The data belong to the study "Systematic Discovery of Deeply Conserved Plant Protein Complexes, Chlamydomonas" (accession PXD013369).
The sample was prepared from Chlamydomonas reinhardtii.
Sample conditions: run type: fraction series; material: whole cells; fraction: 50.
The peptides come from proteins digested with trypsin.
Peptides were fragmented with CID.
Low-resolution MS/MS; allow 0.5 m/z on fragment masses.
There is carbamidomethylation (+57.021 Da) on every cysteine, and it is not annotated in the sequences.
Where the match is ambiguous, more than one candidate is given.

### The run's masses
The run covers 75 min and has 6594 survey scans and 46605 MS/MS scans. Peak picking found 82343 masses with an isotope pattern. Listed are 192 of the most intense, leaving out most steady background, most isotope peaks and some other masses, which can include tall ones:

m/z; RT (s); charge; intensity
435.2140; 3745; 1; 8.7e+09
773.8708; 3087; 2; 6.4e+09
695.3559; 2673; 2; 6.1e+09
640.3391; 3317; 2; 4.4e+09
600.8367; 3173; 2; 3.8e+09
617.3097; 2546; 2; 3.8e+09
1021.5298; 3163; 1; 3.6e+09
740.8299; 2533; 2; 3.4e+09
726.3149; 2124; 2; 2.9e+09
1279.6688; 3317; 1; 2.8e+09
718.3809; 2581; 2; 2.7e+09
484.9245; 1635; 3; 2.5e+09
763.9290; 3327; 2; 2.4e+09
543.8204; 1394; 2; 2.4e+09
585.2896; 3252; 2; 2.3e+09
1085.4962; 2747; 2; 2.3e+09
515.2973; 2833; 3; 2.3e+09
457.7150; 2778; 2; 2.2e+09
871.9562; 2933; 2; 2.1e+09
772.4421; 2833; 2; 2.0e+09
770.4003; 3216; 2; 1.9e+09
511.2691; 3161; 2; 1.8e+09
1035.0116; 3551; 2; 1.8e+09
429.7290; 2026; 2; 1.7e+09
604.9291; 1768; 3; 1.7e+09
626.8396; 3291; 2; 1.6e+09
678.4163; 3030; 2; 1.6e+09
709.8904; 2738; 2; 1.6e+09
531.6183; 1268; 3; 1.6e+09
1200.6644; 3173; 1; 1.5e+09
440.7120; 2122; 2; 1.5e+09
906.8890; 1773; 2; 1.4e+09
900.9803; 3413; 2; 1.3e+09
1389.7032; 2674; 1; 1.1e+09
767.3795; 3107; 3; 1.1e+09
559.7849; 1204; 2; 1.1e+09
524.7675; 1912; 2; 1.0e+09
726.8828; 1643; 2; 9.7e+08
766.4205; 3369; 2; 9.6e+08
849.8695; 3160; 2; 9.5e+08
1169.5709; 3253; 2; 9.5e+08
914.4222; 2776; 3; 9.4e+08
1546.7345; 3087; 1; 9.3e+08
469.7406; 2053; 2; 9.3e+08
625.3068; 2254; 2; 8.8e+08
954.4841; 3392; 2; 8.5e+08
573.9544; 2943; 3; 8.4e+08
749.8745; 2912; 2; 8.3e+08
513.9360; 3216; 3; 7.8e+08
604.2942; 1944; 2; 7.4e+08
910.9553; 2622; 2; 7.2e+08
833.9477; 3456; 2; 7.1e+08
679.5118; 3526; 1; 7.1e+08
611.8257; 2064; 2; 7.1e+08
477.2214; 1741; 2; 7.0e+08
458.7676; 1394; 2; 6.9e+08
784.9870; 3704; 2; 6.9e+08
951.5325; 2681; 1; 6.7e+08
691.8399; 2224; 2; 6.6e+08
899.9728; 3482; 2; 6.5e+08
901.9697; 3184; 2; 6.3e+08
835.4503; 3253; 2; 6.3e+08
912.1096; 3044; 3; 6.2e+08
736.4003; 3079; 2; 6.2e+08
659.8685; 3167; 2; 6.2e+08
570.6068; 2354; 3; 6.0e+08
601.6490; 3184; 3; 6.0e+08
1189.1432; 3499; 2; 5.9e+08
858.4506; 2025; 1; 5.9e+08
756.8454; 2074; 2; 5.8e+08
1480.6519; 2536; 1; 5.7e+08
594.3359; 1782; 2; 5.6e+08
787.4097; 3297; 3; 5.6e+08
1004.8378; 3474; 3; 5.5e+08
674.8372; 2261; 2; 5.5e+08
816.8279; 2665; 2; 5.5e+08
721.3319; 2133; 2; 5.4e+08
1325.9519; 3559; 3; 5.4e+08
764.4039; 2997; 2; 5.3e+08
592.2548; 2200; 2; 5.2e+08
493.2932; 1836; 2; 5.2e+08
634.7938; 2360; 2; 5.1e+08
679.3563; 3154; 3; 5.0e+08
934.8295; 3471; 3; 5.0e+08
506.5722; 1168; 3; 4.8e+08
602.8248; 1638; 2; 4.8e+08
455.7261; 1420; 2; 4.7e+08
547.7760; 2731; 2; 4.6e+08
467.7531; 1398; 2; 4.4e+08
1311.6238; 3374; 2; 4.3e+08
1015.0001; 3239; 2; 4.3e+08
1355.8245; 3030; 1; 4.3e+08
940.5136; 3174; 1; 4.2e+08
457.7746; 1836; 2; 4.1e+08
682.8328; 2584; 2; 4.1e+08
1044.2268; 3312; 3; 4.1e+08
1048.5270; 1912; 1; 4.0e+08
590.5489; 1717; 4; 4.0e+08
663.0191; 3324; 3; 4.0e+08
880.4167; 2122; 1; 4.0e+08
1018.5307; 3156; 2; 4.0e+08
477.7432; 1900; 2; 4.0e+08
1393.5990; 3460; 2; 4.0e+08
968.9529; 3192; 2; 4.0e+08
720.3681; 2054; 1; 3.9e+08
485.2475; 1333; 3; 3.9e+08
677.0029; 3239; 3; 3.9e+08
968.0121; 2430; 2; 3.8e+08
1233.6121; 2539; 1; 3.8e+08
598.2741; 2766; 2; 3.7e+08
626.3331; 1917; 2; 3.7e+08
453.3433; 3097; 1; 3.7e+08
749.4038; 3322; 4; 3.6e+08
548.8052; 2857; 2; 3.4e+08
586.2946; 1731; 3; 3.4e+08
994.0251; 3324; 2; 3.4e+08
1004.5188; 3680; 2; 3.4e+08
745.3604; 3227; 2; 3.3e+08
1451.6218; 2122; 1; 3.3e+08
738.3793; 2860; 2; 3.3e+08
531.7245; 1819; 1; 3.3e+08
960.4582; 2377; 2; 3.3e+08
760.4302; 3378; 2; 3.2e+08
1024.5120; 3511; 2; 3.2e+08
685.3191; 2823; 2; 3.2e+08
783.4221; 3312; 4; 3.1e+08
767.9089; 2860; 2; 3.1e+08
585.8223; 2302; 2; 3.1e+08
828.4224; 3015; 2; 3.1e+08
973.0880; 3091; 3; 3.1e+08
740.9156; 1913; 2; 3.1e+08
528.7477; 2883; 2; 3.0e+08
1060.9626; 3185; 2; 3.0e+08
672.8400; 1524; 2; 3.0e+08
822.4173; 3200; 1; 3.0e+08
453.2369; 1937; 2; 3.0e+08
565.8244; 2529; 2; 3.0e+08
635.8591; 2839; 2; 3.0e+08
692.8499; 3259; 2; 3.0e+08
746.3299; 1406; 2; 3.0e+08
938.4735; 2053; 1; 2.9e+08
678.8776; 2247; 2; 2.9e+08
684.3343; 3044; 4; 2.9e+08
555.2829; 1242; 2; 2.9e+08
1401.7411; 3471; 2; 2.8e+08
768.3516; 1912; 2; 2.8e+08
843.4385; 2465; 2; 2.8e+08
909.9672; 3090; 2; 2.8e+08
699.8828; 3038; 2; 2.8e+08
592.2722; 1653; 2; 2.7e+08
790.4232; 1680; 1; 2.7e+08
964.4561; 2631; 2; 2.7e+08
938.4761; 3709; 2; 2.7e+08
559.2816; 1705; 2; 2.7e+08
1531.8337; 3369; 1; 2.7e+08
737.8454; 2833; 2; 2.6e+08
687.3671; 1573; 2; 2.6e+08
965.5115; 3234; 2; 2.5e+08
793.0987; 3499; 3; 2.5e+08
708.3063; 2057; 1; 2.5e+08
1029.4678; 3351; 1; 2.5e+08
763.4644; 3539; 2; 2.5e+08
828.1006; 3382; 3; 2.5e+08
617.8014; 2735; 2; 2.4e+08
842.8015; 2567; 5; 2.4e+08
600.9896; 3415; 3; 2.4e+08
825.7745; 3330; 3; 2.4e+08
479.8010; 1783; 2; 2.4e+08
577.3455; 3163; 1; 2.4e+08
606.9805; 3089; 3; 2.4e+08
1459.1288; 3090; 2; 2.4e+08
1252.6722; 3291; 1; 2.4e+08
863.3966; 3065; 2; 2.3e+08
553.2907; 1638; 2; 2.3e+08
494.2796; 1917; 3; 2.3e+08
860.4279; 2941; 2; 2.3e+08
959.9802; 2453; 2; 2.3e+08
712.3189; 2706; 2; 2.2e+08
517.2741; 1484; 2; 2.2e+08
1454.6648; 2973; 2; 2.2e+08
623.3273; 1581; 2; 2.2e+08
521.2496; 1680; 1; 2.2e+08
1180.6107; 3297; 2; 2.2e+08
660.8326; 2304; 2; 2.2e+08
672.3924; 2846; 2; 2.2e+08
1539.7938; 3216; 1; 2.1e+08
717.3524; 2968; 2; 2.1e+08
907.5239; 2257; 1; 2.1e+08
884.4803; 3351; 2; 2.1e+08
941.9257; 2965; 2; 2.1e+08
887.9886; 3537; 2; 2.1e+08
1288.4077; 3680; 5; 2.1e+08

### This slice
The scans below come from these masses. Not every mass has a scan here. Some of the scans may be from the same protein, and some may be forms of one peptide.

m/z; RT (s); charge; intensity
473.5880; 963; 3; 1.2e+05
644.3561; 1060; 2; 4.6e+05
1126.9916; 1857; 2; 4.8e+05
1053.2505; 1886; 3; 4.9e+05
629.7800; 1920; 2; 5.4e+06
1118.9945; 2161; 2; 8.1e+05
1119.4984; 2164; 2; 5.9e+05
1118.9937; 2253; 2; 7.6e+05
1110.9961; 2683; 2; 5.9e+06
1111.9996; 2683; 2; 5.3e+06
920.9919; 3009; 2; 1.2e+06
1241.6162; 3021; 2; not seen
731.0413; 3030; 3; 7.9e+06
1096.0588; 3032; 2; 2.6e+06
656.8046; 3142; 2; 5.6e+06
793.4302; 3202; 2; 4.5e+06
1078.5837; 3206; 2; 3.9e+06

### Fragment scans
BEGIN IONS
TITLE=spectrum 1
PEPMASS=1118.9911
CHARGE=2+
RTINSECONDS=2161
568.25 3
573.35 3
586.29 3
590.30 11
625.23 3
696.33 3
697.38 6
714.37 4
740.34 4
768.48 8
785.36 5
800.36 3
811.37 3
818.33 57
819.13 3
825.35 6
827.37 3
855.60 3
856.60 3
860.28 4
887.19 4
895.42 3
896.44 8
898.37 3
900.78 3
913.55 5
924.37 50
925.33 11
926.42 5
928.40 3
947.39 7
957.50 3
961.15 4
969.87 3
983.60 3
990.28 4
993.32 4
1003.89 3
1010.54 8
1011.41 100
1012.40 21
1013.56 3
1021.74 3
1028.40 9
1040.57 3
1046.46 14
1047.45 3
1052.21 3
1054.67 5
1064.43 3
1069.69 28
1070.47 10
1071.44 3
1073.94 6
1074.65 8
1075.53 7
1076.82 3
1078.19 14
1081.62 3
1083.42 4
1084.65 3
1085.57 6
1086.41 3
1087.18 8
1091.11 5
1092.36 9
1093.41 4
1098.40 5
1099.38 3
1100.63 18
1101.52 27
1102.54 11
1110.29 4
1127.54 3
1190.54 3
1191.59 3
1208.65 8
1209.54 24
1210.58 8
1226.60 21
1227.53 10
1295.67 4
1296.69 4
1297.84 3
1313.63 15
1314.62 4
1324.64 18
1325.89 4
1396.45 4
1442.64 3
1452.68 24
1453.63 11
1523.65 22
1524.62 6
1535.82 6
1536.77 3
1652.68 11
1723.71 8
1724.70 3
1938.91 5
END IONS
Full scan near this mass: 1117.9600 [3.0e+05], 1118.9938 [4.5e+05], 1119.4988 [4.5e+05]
Peak assignments:
625.23: y5+
740.34: y6+ +D
827.37: y7+ +S
924.37: y8+ +P
1011.41: y9+ +S
1209.54: y11+ +VV
1324.64: y12+ +D
1452.68: y14+ +GA
1523.65: y15+ +A
1652.68: y16+ +E
1723.71: y17+ +A
1938.91: y19+ +SQ
714.37: b7+
785.36: b8+ +A
913.55: b10+ +GA
1028.40: b11+ +D
1127.54: b12+ +V
1226.60: b13+ +V
1313.63: b14+ +S
993.32: y9-H2O+
1092.36: y10-H2O+
1191.59: y11-H2O+
818.33: y16-H2O++
568.25: b6-NH3+
696.33: b7-H2O+
697.38: b7-NH3+
768.48: b8-NH3+
825.35: b9-NH3+
895.42: b10-H2O+
896.44: b10-NH3+
1208.65: b13-H2O+
1295.67: b14-H2O+
1296.69: b14-NH3+
1010.54: b11-H2O+ or y20-H2O++
925.33: y8+ iso1
1012.40: y9+ iso1
1210.58: y11+ iso1
1227.53: b13+ iso1
1297.84: b14-NH3+ iso1
1314.62: b14+ iso1
1453.63: y14+ iso1
1524.62: y15+ iso1
1724.70: y17+ iso1
Candidate peptides:
- QAVSQAEAGADVVSPSDMM[Oxidation]DGR: tentative
- QAVSQAEAGADVVSPSDM[Oxidation]MDGR: tentative
Source protein: Delta-aminolevulinic acid dehydratase, chloroplastic (HEMB, Q42682)

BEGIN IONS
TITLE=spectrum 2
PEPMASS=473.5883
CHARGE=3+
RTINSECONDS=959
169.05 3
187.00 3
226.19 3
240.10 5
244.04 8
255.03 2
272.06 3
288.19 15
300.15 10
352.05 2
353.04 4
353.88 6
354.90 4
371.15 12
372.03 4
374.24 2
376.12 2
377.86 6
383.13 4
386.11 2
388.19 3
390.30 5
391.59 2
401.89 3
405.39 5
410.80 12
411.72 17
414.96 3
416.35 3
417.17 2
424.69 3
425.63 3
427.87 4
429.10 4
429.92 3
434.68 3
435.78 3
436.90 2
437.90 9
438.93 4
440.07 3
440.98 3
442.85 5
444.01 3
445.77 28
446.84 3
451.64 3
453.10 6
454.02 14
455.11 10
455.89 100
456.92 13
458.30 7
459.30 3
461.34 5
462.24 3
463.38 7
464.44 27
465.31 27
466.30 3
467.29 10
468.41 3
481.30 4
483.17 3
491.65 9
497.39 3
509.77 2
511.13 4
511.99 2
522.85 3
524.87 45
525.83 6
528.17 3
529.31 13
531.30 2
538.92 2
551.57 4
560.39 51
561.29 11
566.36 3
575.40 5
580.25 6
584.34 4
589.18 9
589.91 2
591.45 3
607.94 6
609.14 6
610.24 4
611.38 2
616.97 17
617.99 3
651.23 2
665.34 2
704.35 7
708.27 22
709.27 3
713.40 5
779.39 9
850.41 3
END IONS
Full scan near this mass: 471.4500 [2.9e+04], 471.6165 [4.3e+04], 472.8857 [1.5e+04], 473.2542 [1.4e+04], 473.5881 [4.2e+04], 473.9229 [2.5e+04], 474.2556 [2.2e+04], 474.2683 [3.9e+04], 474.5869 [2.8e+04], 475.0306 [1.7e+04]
Peak assignments:
383.13: y3+ +AHR
665.34: y6+ +PGQ
524.87: y10++
560.39: y11++ +A
616.97: y12++ +L
411.72: y12+++
187.00: b2+ +DA
300.15: b3+ +L
371.15: b4+ +A
458.30: b5+ +S
529.31: b6+ +A
445.77: y8++ or b10-H2O++
372.03: b4+ iso1
459.30: b5+ iso1
Candidate peptides:
- DALASAPKPGQAHR: firm
Source protein: Delta-aminolevulinic acid dehydratase, chloroplastic (HEMB, Q42682)

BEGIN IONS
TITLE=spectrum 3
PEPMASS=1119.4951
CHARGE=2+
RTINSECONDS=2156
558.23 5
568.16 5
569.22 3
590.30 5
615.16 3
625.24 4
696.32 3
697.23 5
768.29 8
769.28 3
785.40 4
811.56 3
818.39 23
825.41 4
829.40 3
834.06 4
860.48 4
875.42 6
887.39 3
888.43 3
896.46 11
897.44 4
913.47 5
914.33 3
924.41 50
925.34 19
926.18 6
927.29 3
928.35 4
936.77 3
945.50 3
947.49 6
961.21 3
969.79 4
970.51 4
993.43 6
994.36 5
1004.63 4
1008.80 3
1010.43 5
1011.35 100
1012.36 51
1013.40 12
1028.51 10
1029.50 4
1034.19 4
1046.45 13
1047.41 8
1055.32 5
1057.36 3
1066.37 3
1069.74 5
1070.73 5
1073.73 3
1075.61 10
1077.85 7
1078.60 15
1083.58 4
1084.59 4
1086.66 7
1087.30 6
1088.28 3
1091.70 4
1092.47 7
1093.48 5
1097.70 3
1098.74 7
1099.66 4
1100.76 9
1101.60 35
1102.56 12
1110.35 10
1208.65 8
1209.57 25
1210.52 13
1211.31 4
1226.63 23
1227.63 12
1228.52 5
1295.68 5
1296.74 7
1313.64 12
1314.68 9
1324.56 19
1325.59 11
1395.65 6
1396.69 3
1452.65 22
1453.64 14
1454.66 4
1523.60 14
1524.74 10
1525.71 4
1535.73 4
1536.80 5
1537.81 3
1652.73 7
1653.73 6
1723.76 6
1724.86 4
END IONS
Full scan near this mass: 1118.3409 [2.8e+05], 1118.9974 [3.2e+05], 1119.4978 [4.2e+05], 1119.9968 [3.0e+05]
Peak assignments:
625.24: y5+
924.41: y8+ +PSD
1011.35: y9+ +S
1209.57: y11+ +VV
1324.56: y12+ +D
1395.65: y13+ +A
1452.65: y14+ +G
1523.60: y15+ +A
1652.73: y16+ +E
1723.76: y17+ +A
785.40: b8+
913.47: b10+ +GA
1028.51: b11+ +D
1226.63: b13+ +VV
1313.64: b14+ +S
993.43: y9-H2O+
1092.47: y10-H2O+
696.32: b7-H2O+
697.23: b7-NH3+
768.29: b8-NH3+
825.41: b9-NH3+
896.46: b10-NH3+
1010.43: b11-H2O+
1208.65: b13-H2O+
1295.68: b14-H2O+
769.28: b8-NH3+ iso1
897.44: b10-NH3+ iso1
914.33: b10+ iso1
925.34: y8+ iso1
1012.36: y9+ iso1
1029.50: b11+ iso1
1210.52: y11+ iso1
1227.63: b13+ iso1
1314.68: b14+ iso1
1325.59: y12+ iso1
1396.69: y13+ iso1
1453.64: y14+ iso1
1524.74: y15+ iso1
1653.73: y16+ iso1
1724.86: y17+ iso1
Candidate peptides:
- QAVSQAEAGADVVSPSDMM[Oxidation]DGR at M+1: tentative
- QAVSQAEAGADVVSPSDM[Oxidation]MDGR at M+1: tentative
Source protein: Delta-aminolevulinic acid dehydratase, chloroplastic (HEMB, Q42682)

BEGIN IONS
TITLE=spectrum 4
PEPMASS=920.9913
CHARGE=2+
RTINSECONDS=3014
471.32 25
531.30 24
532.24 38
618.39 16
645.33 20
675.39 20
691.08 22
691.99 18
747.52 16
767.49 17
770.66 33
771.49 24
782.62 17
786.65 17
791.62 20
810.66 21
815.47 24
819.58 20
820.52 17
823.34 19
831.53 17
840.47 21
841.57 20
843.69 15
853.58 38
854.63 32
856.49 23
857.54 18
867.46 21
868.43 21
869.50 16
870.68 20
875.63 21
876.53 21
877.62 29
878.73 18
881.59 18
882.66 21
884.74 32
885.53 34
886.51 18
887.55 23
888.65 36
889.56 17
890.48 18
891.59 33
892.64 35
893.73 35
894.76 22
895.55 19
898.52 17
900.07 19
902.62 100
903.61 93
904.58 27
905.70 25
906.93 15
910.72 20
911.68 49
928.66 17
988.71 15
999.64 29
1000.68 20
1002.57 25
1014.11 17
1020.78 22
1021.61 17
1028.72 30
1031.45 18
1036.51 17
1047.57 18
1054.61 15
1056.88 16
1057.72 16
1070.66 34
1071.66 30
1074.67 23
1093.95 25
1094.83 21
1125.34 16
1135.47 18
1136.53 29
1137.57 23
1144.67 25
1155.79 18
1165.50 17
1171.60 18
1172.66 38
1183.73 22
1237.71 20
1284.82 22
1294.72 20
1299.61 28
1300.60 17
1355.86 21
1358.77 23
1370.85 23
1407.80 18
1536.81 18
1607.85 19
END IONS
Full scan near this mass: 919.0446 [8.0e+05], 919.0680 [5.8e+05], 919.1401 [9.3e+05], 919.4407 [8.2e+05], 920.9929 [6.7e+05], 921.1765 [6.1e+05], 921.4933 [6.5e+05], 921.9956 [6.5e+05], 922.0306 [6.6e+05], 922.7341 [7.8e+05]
Peak assignments:
767.49: y7+
1031.45: y9+ +TY
1144.67: y10+ +L
1370.85: y12+ +LI
471.32: b5+
810.66: b8+ +LIL
911.68: b9+ +T
1074.67: b10+ +Y
1237.71: b11+ +Y
1294.72: b12+ +G
1407.80: b13+ +I
1536.81: b14+ +E
1607.85: b15+ +A
Candidate peptides:
- RAGADLILTYYGIEASK: fair
Source protein: a variant or close relative of Delta-aminolevulinic acid dehydratase, chloroplastic (HEMB, Q42682), if the peptide is right

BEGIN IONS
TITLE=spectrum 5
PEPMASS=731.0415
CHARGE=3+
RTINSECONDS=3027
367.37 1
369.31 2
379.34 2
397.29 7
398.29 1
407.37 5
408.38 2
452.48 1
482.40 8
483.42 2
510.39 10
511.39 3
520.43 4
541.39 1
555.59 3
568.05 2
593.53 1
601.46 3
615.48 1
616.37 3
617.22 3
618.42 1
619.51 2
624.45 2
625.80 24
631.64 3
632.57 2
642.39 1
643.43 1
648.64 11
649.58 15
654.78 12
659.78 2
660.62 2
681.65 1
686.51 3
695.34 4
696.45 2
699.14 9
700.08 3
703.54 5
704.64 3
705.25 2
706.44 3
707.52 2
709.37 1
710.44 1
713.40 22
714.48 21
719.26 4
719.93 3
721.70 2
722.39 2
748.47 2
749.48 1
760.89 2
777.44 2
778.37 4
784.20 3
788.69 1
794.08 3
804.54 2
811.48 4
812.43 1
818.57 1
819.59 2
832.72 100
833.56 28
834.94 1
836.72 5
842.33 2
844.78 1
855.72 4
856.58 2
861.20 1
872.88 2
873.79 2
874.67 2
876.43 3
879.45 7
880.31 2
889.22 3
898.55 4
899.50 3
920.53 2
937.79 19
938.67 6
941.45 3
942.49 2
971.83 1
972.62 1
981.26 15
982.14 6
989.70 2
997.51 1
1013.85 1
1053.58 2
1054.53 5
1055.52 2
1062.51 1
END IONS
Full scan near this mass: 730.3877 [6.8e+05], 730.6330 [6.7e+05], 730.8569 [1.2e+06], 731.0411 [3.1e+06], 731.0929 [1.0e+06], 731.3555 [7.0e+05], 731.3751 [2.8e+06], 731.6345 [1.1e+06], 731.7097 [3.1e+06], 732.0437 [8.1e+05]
Peak assignments:
811.48: y7+
898.55: y8+ +S
649.58: y11++ +YHV
699.14: y12++ +V
832.72: y15++ +PVA
889.22: y16++ +L
937.79: y17++ +P
981.26: y18++ +S
654.78: y18+++
510.39: b5-H2O+
777.44: b8-H2O+
876.43: b9-H2O+
511.39: b5-H2O+ iso1
812.43: y7+ iso1
899.50: y8+ iso1
Candidate peptides:
- ETSPLPVAVYHVSGEYAMLK: firm
Source protein: Delta-aminolevulinic acid dehydratase, chloroplastic (HEMB, Q42682)

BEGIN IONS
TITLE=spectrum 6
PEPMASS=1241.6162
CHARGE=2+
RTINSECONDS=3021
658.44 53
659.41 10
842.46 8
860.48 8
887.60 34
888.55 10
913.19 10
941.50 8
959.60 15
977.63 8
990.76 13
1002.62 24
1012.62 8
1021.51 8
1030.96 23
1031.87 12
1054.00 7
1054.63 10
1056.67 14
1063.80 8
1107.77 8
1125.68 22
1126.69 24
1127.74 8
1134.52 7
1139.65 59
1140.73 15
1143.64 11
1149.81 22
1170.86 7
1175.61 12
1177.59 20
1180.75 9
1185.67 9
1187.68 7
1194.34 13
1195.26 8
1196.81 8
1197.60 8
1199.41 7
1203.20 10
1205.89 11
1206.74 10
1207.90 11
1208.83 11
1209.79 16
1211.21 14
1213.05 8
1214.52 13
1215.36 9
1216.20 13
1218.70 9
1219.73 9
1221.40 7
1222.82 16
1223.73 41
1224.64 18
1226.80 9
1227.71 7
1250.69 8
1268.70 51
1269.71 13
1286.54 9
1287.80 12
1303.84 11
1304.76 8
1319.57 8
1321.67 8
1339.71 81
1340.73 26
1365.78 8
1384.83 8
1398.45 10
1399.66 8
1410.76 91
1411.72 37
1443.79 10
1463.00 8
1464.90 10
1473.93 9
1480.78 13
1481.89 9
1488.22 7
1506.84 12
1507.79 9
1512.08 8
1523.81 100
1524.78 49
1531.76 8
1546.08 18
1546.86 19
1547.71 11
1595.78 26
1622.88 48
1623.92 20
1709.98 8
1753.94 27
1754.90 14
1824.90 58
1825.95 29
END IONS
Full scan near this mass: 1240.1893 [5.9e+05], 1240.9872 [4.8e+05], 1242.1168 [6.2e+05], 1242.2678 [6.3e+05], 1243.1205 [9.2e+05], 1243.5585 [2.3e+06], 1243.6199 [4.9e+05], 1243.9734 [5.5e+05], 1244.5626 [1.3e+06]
Peak assignments:
658.44: y6+
887.60: y8+ +ND
1002.62: y9+ +D
1139.65: y10+ +H
1268.70: y11+ +E
1339.71: y12+ +A
1410.76: y13+ +A
1523.81: y14+ +L
1622.88: y15+ +V
1753.94: y16+ +M
977.63: y18++ +EA
1056.67: y20++ +AS
1149.81: y22++ +GE
860.48: b9+
959.60: b10+ +V
1143.64: b12+ +LA
1480.78: b15+ +AEH
1595.78: b16+ +D
1709.98: b17+ +N
1250.69: y11-H2O+
1321.67: y12-H2O+
1506.84: y14-NH3+
842.46: b9-H2O+
941.50: b10-H2O+
1054.63: b11-H2O+
1125.68: b12-H2O+
913.19: y17++ or b18++
1824.90: y17+ or b18+
659.41: y6+ iso1
888.55: y8+ iso1
1140.73: y10+ iso1
1269.71: y11+ iso1
1340.73: y12+ iso1
1411.72: y13+ iso1
1481.89: b15+ iso1
1507.79: y14-NH3+ iso1
1524.78: y14+ iso1
1623.92: y15+ iso1
1754.90: y16+ iso1
Candidate peptides:
- LAGEASEAMVLAAEHDNDGTLLVR: firm
Source protein: tRNA-binding domain-containing protein (CHLRE_07g326950v5, A0A2K3DJL0)

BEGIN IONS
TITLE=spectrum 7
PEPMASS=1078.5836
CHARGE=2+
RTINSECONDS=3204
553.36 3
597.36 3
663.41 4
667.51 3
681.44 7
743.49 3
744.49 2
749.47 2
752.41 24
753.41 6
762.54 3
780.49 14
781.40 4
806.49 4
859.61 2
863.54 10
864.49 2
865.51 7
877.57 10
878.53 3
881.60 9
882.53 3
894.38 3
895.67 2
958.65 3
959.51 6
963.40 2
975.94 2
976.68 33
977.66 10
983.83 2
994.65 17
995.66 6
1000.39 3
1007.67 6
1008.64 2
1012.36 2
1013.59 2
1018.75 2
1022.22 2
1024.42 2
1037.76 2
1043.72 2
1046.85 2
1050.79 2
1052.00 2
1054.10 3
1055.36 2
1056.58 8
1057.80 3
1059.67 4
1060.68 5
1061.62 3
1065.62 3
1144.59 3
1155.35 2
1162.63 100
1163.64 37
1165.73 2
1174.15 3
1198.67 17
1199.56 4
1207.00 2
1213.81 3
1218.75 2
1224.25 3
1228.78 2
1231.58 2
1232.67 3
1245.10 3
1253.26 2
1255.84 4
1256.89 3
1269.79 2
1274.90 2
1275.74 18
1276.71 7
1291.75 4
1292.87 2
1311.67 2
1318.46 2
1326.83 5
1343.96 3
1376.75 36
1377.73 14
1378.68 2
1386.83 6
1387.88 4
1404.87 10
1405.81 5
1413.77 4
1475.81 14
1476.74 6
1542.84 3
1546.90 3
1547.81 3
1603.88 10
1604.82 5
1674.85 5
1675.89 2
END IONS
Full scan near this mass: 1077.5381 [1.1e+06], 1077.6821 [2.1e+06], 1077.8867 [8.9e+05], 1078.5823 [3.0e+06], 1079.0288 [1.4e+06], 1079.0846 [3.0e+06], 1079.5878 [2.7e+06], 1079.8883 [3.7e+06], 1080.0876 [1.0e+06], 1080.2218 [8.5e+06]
Peak assignments:
752.41: y7+
865.51: y8+ +I
1065.62: y10+ +AE
1162.63: y11+ +P
1275.74: y12+ +L
1376.75: y13+ +T
1475.81: y14+ +V
1546.90: y15+ +A
1603.88: y16+ +G
1674.85: y17+ +A
553.36: b6+
681.44: b8+ +GA
780.49: b9+ +V
881.60: b10+ +T
994.65: b11+ +L
1291.75: b14+ +PAE
1404.87: b15+ +I
663.41: b8-H2O+
762.54: b9-H2O+
863.54: b10-H2O+
976.68: b11-H2O+
1386.83: b15-H2O+
753.41: y7+ iso1
781.40: b9+ iso1
864.49: b10-H2O+ iso1
882.53: b10+ iso1
977.66: b11-H2O+ iso1
995.66: b11+ iso1
1163.64: y11+ iso1
1276.71: y12+ iso1
1292.87: b14+ iso1
1377.73: y13+ iso1
1387.88: b15-H2O+ iso1
1405.81: b15+ iso1
1476.74: y14+ iso1
1547.81: y15+ iso1
1604.82: y16+ iso1
1675.89: y17+ iso1
Candidate peptides:
- PLVTAAGAVTLPAEIPEGAEIH: firm
Source protein: tRNA-binding domain-containing protein (CHLRE_07g326950v5, A0A2K3DJL0)

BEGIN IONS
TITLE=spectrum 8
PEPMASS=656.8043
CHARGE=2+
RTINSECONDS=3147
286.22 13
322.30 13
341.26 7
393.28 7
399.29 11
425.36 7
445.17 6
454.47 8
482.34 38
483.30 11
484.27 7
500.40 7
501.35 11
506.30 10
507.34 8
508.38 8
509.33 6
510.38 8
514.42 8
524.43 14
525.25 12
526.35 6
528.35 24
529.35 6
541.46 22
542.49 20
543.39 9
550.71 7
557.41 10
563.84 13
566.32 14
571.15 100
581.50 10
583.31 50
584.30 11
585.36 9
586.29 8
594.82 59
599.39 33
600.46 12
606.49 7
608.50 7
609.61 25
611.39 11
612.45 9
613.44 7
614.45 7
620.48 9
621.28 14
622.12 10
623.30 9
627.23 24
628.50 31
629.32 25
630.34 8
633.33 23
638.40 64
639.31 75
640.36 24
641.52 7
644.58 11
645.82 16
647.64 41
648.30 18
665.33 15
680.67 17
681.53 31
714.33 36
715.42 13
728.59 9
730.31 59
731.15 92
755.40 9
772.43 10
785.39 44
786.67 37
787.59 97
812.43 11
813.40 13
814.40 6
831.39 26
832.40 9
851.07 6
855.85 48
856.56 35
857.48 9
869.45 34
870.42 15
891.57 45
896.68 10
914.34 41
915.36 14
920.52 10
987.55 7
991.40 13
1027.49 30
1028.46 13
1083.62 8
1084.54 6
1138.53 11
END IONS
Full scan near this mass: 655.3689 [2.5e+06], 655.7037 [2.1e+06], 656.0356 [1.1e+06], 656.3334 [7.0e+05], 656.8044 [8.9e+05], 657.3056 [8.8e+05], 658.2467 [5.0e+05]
Peak assignments:
322.30: y2+ +FR
482.34: y3+ +C
583.31: y4+ +T
714.33: y5+ +M
785.39: y6+ +A
393.28: y6++
914.34: y7+ +E
1027.49: y8+ +L
514.42: y8++
563.84: y9++ +V
286.22: b3+ +DAV
399.29: b4+ +L
528.35: b5+ +E
730.31: b7+ +AM
831.39: b8+ +T
991.40: b9+ +C
1138.53: b10+ +F
813.40: b8-H2O+
599.39: b6+ or y10++
647.64: precursor-H2O++
483.30: y3+ iso1
529.35: b5+ iso1
584.30: y4+ iso1
715.42: y5+ iso1
832.40: b8+ iso1
915.36: y7+ iso1
1028.46: y8+ iso1
Candidate peptides:
- DAVLEAMTCFR: firm
Source protein: Delta-aminolevulinic acid dehydratase, chloroplastic (HEMB, Q42682)

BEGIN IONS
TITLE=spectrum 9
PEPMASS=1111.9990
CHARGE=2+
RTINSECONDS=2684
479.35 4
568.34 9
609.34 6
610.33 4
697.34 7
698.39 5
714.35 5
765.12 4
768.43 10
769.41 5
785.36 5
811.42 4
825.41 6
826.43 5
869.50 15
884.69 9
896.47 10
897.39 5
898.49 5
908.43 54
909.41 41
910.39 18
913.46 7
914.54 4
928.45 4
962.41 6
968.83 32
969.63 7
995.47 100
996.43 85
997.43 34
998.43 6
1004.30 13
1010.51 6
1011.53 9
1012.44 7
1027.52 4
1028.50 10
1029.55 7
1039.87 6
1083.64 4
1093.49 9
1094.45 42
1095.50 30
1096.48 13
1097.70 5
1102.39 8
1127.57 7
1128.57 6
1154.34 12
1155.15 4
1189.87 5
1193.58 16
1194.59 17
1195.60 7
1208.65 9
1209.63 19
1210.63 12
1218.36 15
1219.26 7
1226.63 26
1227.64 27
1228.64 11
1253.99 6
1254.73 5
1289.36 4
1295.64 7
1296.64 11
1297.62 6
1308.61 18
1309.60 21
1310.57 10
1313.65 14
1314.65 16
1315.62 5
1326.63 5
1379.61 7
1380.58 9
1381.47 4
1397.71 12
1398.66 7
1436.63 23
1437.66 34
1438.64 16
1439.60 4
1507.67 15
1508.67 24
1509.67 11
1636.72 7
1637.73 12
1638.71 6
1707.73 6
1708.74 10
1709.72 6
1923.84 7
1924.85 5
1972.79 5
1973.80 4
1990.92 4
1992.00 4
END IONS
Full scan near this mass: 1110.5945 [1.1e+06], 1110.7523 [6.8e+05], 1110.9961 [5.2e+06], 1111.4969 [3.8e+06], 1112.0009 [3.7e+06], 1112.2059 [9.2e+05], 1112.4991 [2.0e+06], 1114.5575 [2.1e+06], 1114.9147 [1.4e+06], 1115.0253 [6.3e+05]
Peak assignments:
609.34: y5+
811.42: y7+ +SD
908.43: y8+ +P
995.47: y9+ +S
1094.45: y10+ +V
1193.58: y11+ +V
1308.61: y12+ +D
1379.61: y13+ +A
1436.63: y14+ +G
1507.67: y15+ +A
1636.72: y16+ +E
1707.73: y17+ +A
714.35: b7+
785.36: b8+ +A
913.46: b10+ +GA
1028.50: b11+ +D
1127.57: b12+ +V
1226.63: b13+ +V
1313.65: b14+ +S
568.34: b6-NH3+
697.34: b7-NH3+
768.43: b8-NH3+
825.41: b9-NH3+
896.47: b10-NH3+
1010.51: b11-H2O+
1208.65: b13-H2O+
1209.63: b13-NH3+
1295.64: b14-H2O+
1296.64: b14-NH3+
1972.79: b20-NH3+
1011.53: y20++ or b11-NH3+
769.41: b8-NH3+ iso1
897.39: b10-NH3+ iso1
914.54: b10+ iso1
1029.55: b11+ iso1
1095.50: y10+ iso1
1210.63: b13-NH3+ iso1
1297.62: b14-NH3+ iso1
1973.80: b20-NH3+ iso1
Candidate peptides:
- QAVSQAEAGADVVSPSDMMDGR at M+2: good
Source protein: Delta-aminolevulinic acid dehydratase, chloroplastic (HEMB, Q42682)

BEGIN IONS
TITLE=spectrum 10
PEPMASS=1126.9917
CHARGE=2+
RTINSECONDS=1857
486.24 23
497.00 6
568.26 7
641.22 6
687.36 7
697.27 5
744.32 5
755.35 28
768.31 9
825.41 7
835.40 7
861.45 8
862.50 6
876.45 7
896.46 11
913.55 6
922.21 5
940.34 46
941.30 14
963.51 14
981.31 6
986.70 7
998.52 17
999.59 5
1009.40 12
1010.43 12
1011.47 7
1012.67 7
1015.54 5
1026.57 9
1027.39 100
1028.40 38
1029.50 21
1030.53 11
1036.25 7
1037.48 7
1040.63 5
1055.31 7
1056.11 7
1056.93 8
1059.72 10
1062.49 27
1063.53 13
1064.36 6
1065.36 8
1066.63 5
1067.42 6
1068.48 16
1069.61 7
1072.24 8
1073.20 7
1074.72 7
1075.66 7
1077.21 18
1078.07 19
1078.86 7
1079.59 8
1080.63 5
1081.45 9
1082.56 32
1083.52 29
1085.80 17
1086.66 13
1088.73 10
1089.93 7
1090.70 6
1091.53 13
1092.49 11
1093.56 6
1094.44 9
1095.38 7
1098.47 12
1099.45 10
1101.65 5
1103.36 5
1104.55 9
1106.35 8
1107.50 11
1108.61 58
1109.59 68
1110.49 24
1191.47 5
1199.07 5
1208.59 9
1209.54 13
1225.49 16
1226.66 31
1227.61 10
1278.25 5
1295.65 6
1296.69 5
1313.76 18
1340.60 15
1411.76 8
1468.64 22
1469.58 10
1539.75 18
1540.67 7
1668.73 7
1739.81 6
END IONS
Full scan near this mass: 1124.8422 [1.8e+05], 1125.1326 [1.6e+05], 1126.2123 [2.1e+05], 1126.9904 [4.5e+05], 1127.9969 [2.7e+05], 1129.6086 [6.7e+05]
Peak assignments:
641.22: y5+
940.34: y8+ +PSD
1027.39: y9+ +S
1225.49: y11+ +VV
1340.60: y12+ +D
1411.76: y13+ +A
1468.64: y14+ +G
1539.75: y15+ +A
1668.73: y16+ +E
1739.81: y17+ +A
913.55: b10+
1226.66: b13+ +DVV
1313.76: b14+ +S
1009.40: y9-H2O+
568.26: b6-NH3+
768.31: b8-NH3+
896.46: b10-NH3+
1109.59: b12-H2O+
1208.59: b13-H2O+
1209.54: b13-NH3+
1295.65: b14-H2O+
486.24: a5+
941.30: y8+ iso1
1227.61: b13+ iso1
1469.58: y14+ iso1
1540.67: y15+ iso1
Candidate peptides:
- QAVSQAEAGADVVSPSDM[Oxidation]M[Oxidation]DGR: firm
Source protein: Delta-aminolevulinic acid dehydratase, chloroplastic (HEMB, Q42682)

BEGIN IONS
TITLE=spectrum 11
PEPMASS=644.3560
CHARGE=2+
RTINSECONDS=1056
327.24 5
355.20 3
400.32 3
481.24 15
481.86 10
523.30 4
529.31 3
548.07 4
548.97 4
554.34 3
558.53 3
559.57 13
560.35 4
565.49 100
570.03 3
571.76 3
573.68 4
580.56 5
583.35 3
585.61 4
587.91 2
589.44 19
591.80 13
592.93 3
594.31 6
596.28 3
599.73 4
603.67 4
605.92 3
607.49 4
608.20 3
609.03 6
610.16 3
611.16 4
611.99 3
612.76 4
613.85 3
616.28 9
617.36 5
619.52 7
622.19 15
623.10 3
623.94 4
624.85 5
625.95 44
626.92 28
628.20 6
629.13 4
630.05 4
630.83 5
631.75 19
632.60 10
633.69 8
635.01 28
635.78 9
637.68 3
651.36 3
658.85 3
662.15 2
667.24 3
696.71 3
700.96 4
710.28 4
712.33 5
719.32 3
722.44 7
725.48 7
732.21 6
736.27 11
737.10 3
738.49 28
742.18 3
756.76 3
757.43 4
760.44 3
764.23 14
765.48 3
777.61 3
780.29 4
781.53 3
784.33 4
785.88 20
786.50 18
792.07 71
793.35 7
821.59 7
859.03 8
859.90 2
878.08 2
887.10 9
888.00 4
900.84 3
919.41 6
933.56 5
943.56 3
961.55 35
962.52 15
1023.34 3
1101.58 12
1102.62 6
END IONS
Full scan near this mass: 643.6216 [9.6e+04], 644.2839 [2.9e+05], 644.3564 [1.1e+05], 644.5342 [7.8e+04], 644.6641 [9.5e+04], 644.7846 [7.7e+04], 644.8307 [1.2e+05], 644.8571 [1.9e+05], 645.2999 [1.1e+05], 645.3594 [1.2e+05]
Peak assignments:
355.20: y4+
523.30: y6+ +PA
651.36: y7+ +K
722.44: y8+ +A
961.55: y11+ +PAA
481.24: y11++
565.49: y13++ +PA
327.24: b4+
933.56: b11+
1101.58: b13+ +PA
962.52: y11+ iso1
1102.62: b13+ iso1
Candidate peptides:
- SAPAPAAAKPAPAPA: firm
Source protein: tRNA-binding domain-containing protein (CHLRE_07g326950v5, A0A2K3DJL0)

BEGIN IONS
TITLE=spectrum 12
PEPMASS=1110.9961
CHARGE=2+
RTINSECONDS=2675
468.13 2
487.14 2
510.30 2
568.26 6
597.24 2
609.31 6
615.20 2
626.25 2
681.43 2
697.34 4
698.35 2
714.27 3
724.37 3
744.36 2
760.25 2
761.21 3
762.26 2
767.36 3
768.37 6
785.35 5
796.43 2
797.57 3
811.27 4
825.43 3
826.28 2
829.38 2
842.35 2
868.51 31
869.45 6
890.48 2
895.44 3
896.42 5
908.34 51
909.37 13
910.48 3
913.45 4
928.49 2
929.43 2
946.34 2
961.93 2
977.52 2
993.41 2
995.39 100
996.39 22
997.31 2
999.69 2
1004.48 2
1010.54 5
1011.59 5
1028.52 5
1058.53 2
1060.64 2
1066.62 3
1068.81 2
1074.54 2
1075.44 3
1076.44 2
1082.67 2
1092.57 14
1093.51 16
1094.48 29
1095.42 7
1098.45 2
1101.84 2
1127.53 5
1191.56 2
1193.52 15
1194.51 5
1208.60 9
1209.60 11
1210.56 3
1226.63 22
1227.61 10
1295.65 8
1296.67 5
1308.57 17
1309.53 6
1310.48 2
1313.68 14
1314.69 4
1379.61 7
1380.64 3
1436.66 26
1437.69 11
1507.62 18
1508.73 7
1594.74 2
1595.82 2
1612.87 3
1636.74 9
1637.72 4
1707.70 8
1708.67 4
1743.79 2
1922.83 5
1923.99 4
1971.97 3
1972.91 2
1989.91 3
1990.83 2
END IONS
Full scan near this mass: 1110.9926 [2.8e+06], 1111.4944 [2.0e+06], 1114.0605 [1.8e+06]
Compared with scan 10, this peptide measures about 31.99 Da lighter. Shared peaks include scan 10's b10+, b13+ and b14+. Moved by the same mass: scan 10's y5+ to 609.31, y8+ to 908.34, y9+ to 995.39, y11+ to 1193.52, y12+ to 1308.57.
Peak assignments:
609.31: y5+
724.37: y6+ +D
811.27: y7+ +S
908.34: y8+ +P
995.39: y9+ +S
1094.48: y10+ +V
1193.52: y11+ +V
1308.57: y12+ +D
1379.61: y13+ +A
1436.66: y14+ +G
1507.62: y15+ +A
1636.74: y16+ +E
1707.70: y17+ +A
1922.83: y19+ +SQ
961.93: y19++
714.27: b7+
785.35: b8+ +A
913.45: b10+ +GA
1028.52: b11+ +D
1127.53: b12+ +V
1226.63: b13+ +V
1313.68: b14+ +S
1612.87: b17+ +PSD
1743.79: b18+ +M
1989.91: b20+ +MD
568.26: b6-NH3+
697.34: b7-NH3+
767.36: b8-H2O+
768.37: b8-NH3+
825.43: b9-NH3+
895.44: b10-H2O+
896.42: b10-NH3+
1010.54: b11-H2O+
1208.60: b13-H2O+
1209.60: b13-NH3+
1295.65: b14-H2O+
1594.74: b17-H2O+
1971.97: b20-H2O+
698.35: b7-NH3+ iso1
909.37: y8+ iso1
996.39: y9+ iso1
1095.42: y10+ iso1
1194.51: y11+ iso1
1210.56: b13-NH3+ iso1
1227.61: b13+ iso1
1309.53: y12+ iso1
1314.69: b14+ iso1
1380.64: y13+ iso1
1437.69: y14+ iso1
1508.73: y15+ iso1
1637.72: y16+ iso1
1708.67: y17+ iso1
1923.99: y19+ iso1
1990.83: b20+ iso1
Candidate peptides:
- QAVSQAEAGADVVSPSDMMDGR: firm
Source protein: Delta-aminolevulinic acid dehydratase, chloroplastic (HEMB, Q42682)

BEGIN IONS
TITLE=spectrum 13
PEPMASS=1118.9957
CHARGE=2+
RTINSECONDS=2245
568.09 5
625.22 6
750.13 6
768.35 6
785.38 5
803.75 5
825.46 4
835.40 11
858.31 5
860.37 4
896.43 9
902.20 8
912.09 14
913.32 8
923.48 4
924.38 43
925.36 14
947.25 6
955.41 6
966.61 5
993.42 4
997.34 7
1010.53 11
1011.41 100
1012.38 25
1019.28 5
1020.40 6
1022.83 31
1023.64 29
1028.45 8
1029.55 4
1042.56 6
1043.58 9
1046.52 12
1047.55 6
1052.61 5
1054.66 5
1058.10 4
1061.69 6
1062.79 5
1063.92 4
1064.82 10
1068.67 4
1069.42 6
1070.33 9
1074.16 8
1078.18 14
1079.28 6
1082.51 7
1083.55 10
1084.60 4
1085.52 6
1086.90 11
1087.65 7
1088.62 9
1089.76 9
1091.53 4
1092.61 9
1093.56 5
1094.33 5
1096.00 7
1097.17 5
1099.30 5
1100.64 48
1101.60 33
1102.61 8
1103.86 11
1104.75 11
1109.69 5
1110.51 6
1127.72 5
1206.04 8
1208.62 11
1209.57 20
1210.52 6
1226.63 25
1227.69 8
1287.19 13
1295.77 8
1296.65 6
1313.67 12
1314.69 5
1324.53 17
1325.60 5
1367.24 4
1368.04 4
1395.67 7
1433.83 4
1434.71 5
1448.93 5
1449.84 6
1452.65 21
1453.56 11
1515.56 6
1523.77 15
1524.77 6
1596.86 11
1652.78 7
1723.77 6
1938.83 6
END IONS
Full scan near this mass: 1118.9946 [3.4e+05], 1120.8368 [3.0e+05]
Relative to scan 10, this peptide measures about 15.99 Da lighter. The peaks in common include scan 10's b13+ and b14+. Shifted by that mass: scan 10's y5+ to 625.22, y8+ to 924.38, y9+ to 1011.41, y11+ to 1209.57, y12+ to 1324.53.
Peak assignments:
625.22: y5+
924.38: y8+ +PSD
1011.41: y9+ +S
1209.57: y11+ +VV
1324.53: y12+ +D
1395.67: y13+ +A
1452.65: y14+ +G
1523.77: y15+ +A
1652.78: y16+ +E
1723.77: y17+ +A
1938.83: y19+ +SQ
785.38: b8+
1028.45: b11+ +GAD
1226.63: b13+ +VV
1313.67: b14+ +S
993.42: y9-H2O+
1434.71: y14-H2O+
768.35: b8-NH3+
825.46: b9-NH3+
896.43: b10-NH3+
1208.62: b13-H2O+
1010.53: b11-H2O+ or y20-H2O++
925.36: y8+ iso1
1012.38: y9+ iso1
1029.55: b11+ iso1
1210.52: y11+ iso1
1227.69: b13+ iso1
1314.69: b14+ iso1
1325.60: y12+ iso1
1453.56: y14+ iso1
1524.77: y15+ iso1
Candidate peptides:
- QAVSQAEAGADVVSPSDMM[Oxidation]DGR: tentative
- QAVSQAEAGADVVSPSDM[Oxidation]MDGR: tentative
Source protein: Delta-aminolevulinic acid dehydratase, chloroplastic (HEMB, Q42682)

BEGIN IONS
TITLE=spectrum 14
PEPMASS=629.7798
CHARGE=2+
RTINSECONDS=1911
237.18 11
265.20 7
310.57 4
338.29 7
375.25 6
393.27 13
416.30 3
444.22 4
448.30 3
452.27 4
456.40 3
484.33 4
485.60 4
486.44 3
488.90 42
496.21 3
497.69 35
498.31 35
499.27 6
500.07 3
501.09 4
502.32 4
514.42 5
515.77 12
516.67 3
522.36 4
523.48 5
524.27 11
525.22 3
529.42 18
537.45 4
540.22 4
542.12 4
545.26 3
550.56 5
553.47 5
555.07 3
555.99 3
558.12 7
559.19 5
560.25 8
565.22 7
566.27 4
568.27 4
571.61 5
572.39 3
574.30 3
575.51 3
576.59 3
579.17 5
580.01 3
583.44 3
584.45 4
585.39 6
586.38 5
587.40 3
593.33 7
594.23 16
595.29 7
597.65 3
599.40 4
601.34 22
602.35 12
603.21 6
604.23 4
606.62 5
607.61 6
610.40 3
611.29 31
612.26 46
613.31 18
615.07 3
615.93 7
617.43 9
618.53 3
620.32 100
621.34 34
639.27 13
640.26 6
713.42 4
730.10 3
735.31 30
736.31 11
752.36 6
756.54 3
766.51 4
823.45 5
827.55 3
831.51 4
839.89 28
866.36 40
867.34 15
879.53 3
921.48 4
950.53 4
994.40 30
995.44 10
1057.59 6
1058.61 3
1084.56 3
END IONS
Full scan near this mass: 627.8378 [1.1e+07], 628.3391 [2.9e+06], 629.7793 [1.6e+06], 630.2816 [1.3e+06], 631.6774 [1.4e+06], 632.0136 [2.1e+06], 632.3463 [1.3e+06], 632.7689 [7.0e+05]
Peak assignments:
338.29: y2+ +YR
452.27: y3+ +N
620.32: y5+ +PA
735.31: y6+ +D
866.36: y7+ +M
994.40: y8+ +Q
497.69: y8++
265.20: b2+ +TY
393.27: b3+ +Q
524.27: b4+ +M
639.27: b5+ +D
736.31: b6+ +P
921.48: b8+ +AN
488.90: y8-H2O++
375.25: b3-H2O+
237.18: a2+
496.21: a4+
525.22: b4+ iso1
621.34: y5+ iso1
640.26: b5+ iso1
867.34: y7+ iso1
995.44: y8+ iso1
Candidate peptides:
- TYQMDPANYR: firm
Source protein: Delta-aminolevulinic acid dehydratase, chloroplastic (HEMB, Q42682)

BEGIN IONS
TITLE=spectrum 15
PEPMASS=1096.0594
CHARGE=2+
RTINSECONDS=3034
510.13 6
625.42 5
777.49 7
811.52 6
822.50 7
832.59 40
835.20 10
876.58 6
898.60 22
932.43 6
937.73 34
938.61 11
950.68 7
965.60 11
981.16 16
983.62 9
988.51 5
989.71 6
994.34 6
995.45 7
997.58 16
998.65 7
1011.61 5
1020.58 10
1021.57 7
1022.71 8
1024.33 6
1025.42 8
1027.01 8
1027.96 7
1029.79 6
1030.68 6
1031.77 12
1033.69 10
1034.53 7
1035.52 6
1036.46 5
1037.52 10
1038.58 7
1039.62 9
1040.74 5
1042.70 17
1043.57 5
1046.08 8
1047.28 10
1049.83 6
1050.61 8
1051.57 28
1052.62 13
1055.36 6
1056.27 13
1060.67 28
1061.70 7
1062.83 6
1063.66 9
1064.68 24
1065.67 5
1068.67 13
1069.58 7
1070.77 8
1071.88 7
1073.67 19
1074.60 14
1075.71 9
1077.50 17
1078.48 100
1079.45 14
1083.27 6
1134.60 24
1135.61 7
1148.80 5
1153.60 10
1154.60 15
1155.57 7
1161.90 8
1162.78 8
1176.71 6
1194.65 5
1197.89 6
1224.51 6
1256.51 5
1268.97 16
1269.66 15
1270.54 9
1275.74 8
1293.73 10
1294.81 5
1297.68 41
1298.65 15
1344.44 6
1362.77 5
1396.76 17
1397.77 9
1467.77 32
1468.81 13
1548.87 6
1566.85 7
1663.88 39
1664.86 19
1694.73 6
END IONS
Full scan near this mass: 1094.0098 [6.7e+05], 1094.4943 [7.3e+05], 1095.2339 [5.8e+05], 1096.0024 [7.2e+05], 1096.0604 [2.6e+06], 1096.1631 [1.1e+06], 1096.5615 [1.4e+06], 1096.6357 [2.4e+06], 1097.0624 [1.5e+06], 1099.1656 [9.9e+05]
The same neutral mass as scan 5, in a different charge state and at about the same time. The peaks in common include scan 5's y7+, y8+, y15++, y17++ and y18++.
Peak assignments:
811.52: y7+
898.60: y8+ +S
997.58: y9+ +V
1134.60: y10+ +H
1297.68: y11+ +Y
1396.76: y12+ +V
1467.77: y13+ +A
1663.88: y15+ +PV
832.59: y15++
937.73: y17++ +PL
981.16: y18++ +S
1031.77: y19++ +T
1194.65: b11+
1293.73: b12+ +V
777.49: b8-H2O+
876.58: b9-H2O+
1039.62: b10-H2O+
1176.71: b11-H2O+
1275.74: b12-H2O+
1362.77: b13-H2O+
998.65: y9+ iso1
1040.74: b10-H2O+ iso1
1135.61: y10+ iso1
1294.81: b12+ iso1
1298.65: y11+ iso1
1397.77: y12+ iso1
1468.81: y13+ iso1
1664.86: y15+ iso1
Candidate peptides:
- ETSPLPVAVYHVSGEYAMLK: firm
Source protein: Delta-aminolevulinic acid dehydratase, chloroplastic (HEMB, Q42682)

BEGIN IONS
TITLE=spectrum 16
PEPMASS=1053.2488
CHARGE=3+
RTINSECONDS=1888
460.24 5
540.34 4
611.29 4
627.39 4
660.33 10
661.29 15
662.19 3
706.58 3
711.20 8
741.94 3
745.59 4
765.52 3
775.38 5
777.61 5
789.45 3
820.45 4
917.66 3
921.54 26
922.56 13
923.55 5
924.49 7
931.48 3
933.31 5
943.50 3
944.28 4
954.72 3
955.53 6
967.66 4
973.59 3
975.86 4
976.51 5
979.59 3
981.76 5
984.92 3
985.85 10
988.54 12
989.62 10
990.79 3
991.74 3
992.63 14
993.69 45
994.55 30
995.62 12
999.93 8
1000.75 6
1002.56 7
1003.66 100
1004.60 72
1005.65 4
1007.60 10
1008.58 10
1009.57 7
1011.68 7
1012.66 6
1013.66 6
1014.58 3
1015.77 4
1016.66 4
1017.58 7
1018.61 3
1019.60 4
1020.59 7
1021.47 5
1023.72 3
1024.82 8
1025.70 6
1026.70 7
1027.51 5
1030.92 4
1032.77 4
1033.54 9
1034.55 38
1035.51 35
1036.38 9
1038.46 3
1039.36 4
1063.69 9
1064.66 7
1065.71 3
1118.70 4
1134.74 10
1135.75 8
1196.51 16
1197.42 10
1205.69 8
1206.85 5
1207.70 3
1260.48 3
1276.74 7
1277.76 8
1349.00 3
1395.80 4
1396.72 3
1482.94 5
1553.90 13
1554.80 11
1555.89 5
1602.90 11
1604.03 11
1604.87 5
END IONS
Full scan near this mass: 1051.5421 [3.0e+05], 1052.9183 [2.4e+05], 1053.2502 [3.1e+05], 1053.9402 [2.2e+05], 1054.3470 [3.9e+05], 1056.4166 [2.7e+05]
Peak assignments:
540.34: y5+
921.54: y10+
992.63: y11+ +A
1063.69: y12+ +A
1134.74: y13+ +A
1205.69: y14+ +A
1276.74: y15+ +A
1602.90: y19+
979.59: y24++
1196.51: y29++
999.93: y36+++
765.52: b9+
1482.94: b18+
1553.90: b19+ +A
777.61: b19++
1011.68: b25++
922.56: y10+ iso1
1064.66: y12+ iso1
1135.75: y13+ iso1
1206.85: y14+ iso1
1554.80: b19+ iso1
1604.03: y19+ iso1
Candidate peptides:
- SAPAPAAAKPAPAPAAAAAPASAAAAAAPAAAAPKPAK at M+2: good
Source protein: tRNA-binding domain-containing protein (CHLRE_07g326950v5, A0A2K3DJL0)

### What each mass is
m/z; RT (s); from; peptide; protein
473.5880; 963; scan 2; DALASAPKPGQAHR; HEMB
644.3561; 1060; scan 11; SAPAPAAAKPAPAPA; tRNA-binding domain-containing protein (A0A2K3DJL0)
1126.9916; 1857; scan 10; QAVSQAEAGADVVSPSDM[Oxidation]M[Oxidation]DGR; HEMB
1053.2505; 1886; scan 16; SAPAPAAAKPAPAPAAAAAPASAAAAAAPAAAAPKPAK at M+2; tRNA-binding domain-containing protein (A0A2K3DJL0)
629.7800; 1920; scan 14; TYQMDPANYR; HEMB
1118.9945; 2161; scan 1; QAVSQAEAGADVVSPSDMM[Oxidation]DGR (site uncertain); HEMB
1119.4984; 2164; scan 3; QAVSQAEAGADVVSPSDMM[Oxidation]DGR at M+1 (site uncertain); HEMB
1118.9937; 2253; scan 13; QAVSQAEAGADVVSPSDMM[Oxidation]DGR (site uncertain); HEMB
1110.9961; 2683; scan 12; QAVSQAEAGADVVSPSDMMDGR; HEMB
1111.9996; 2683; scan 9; QAVSQAEAGADVVSPSDMMDGR at M+2; HEMB
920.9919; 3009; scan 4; RAGADLILTYYGIEASK (uncertain); a variant or close relative of HEMB, if the peptide is right
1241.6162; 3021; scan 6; LAGEASEAMVLAAEHDNDGTLLVR; tRNA-binding domain-containing protein (A0A2K3DJL0)
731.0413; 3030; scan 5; ETSPLPVAVYHVSGEYAMLK; HEMB
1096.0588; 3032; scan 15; ETSPLPVAVYHVSGEYAMLK; HEMB
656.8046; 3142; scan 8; DAVLEAMTCFR; HEMB
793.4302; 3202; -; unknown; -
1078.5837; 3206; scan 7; PLVTAAGAVTLPAEIPEGAEIH; tRNA-binding domain-containing protein (A0A2K3DJL0)

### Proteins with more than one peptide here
- Scans 1, 2, 3, 5, 8, 9, 10, 12, 13, 14 and 15: 5 peptides of Delta-aminolevulinic acid dehydratase, chloroplastic (HEMB, Q42682). These scans cover residues 206-227, 262-275, 283-292, 326-345 and 357-367 of its 390 residues. Scan 4 may belong here too.
- Scans 6, 7, 11 and 16: 4 peptides of tRNA-binding domain-containing protein (CHLRE_07g326950v5, A0A2K3DJL0). These scans cover residues 20-57, 152-175 and 230-251 of its 251 residues.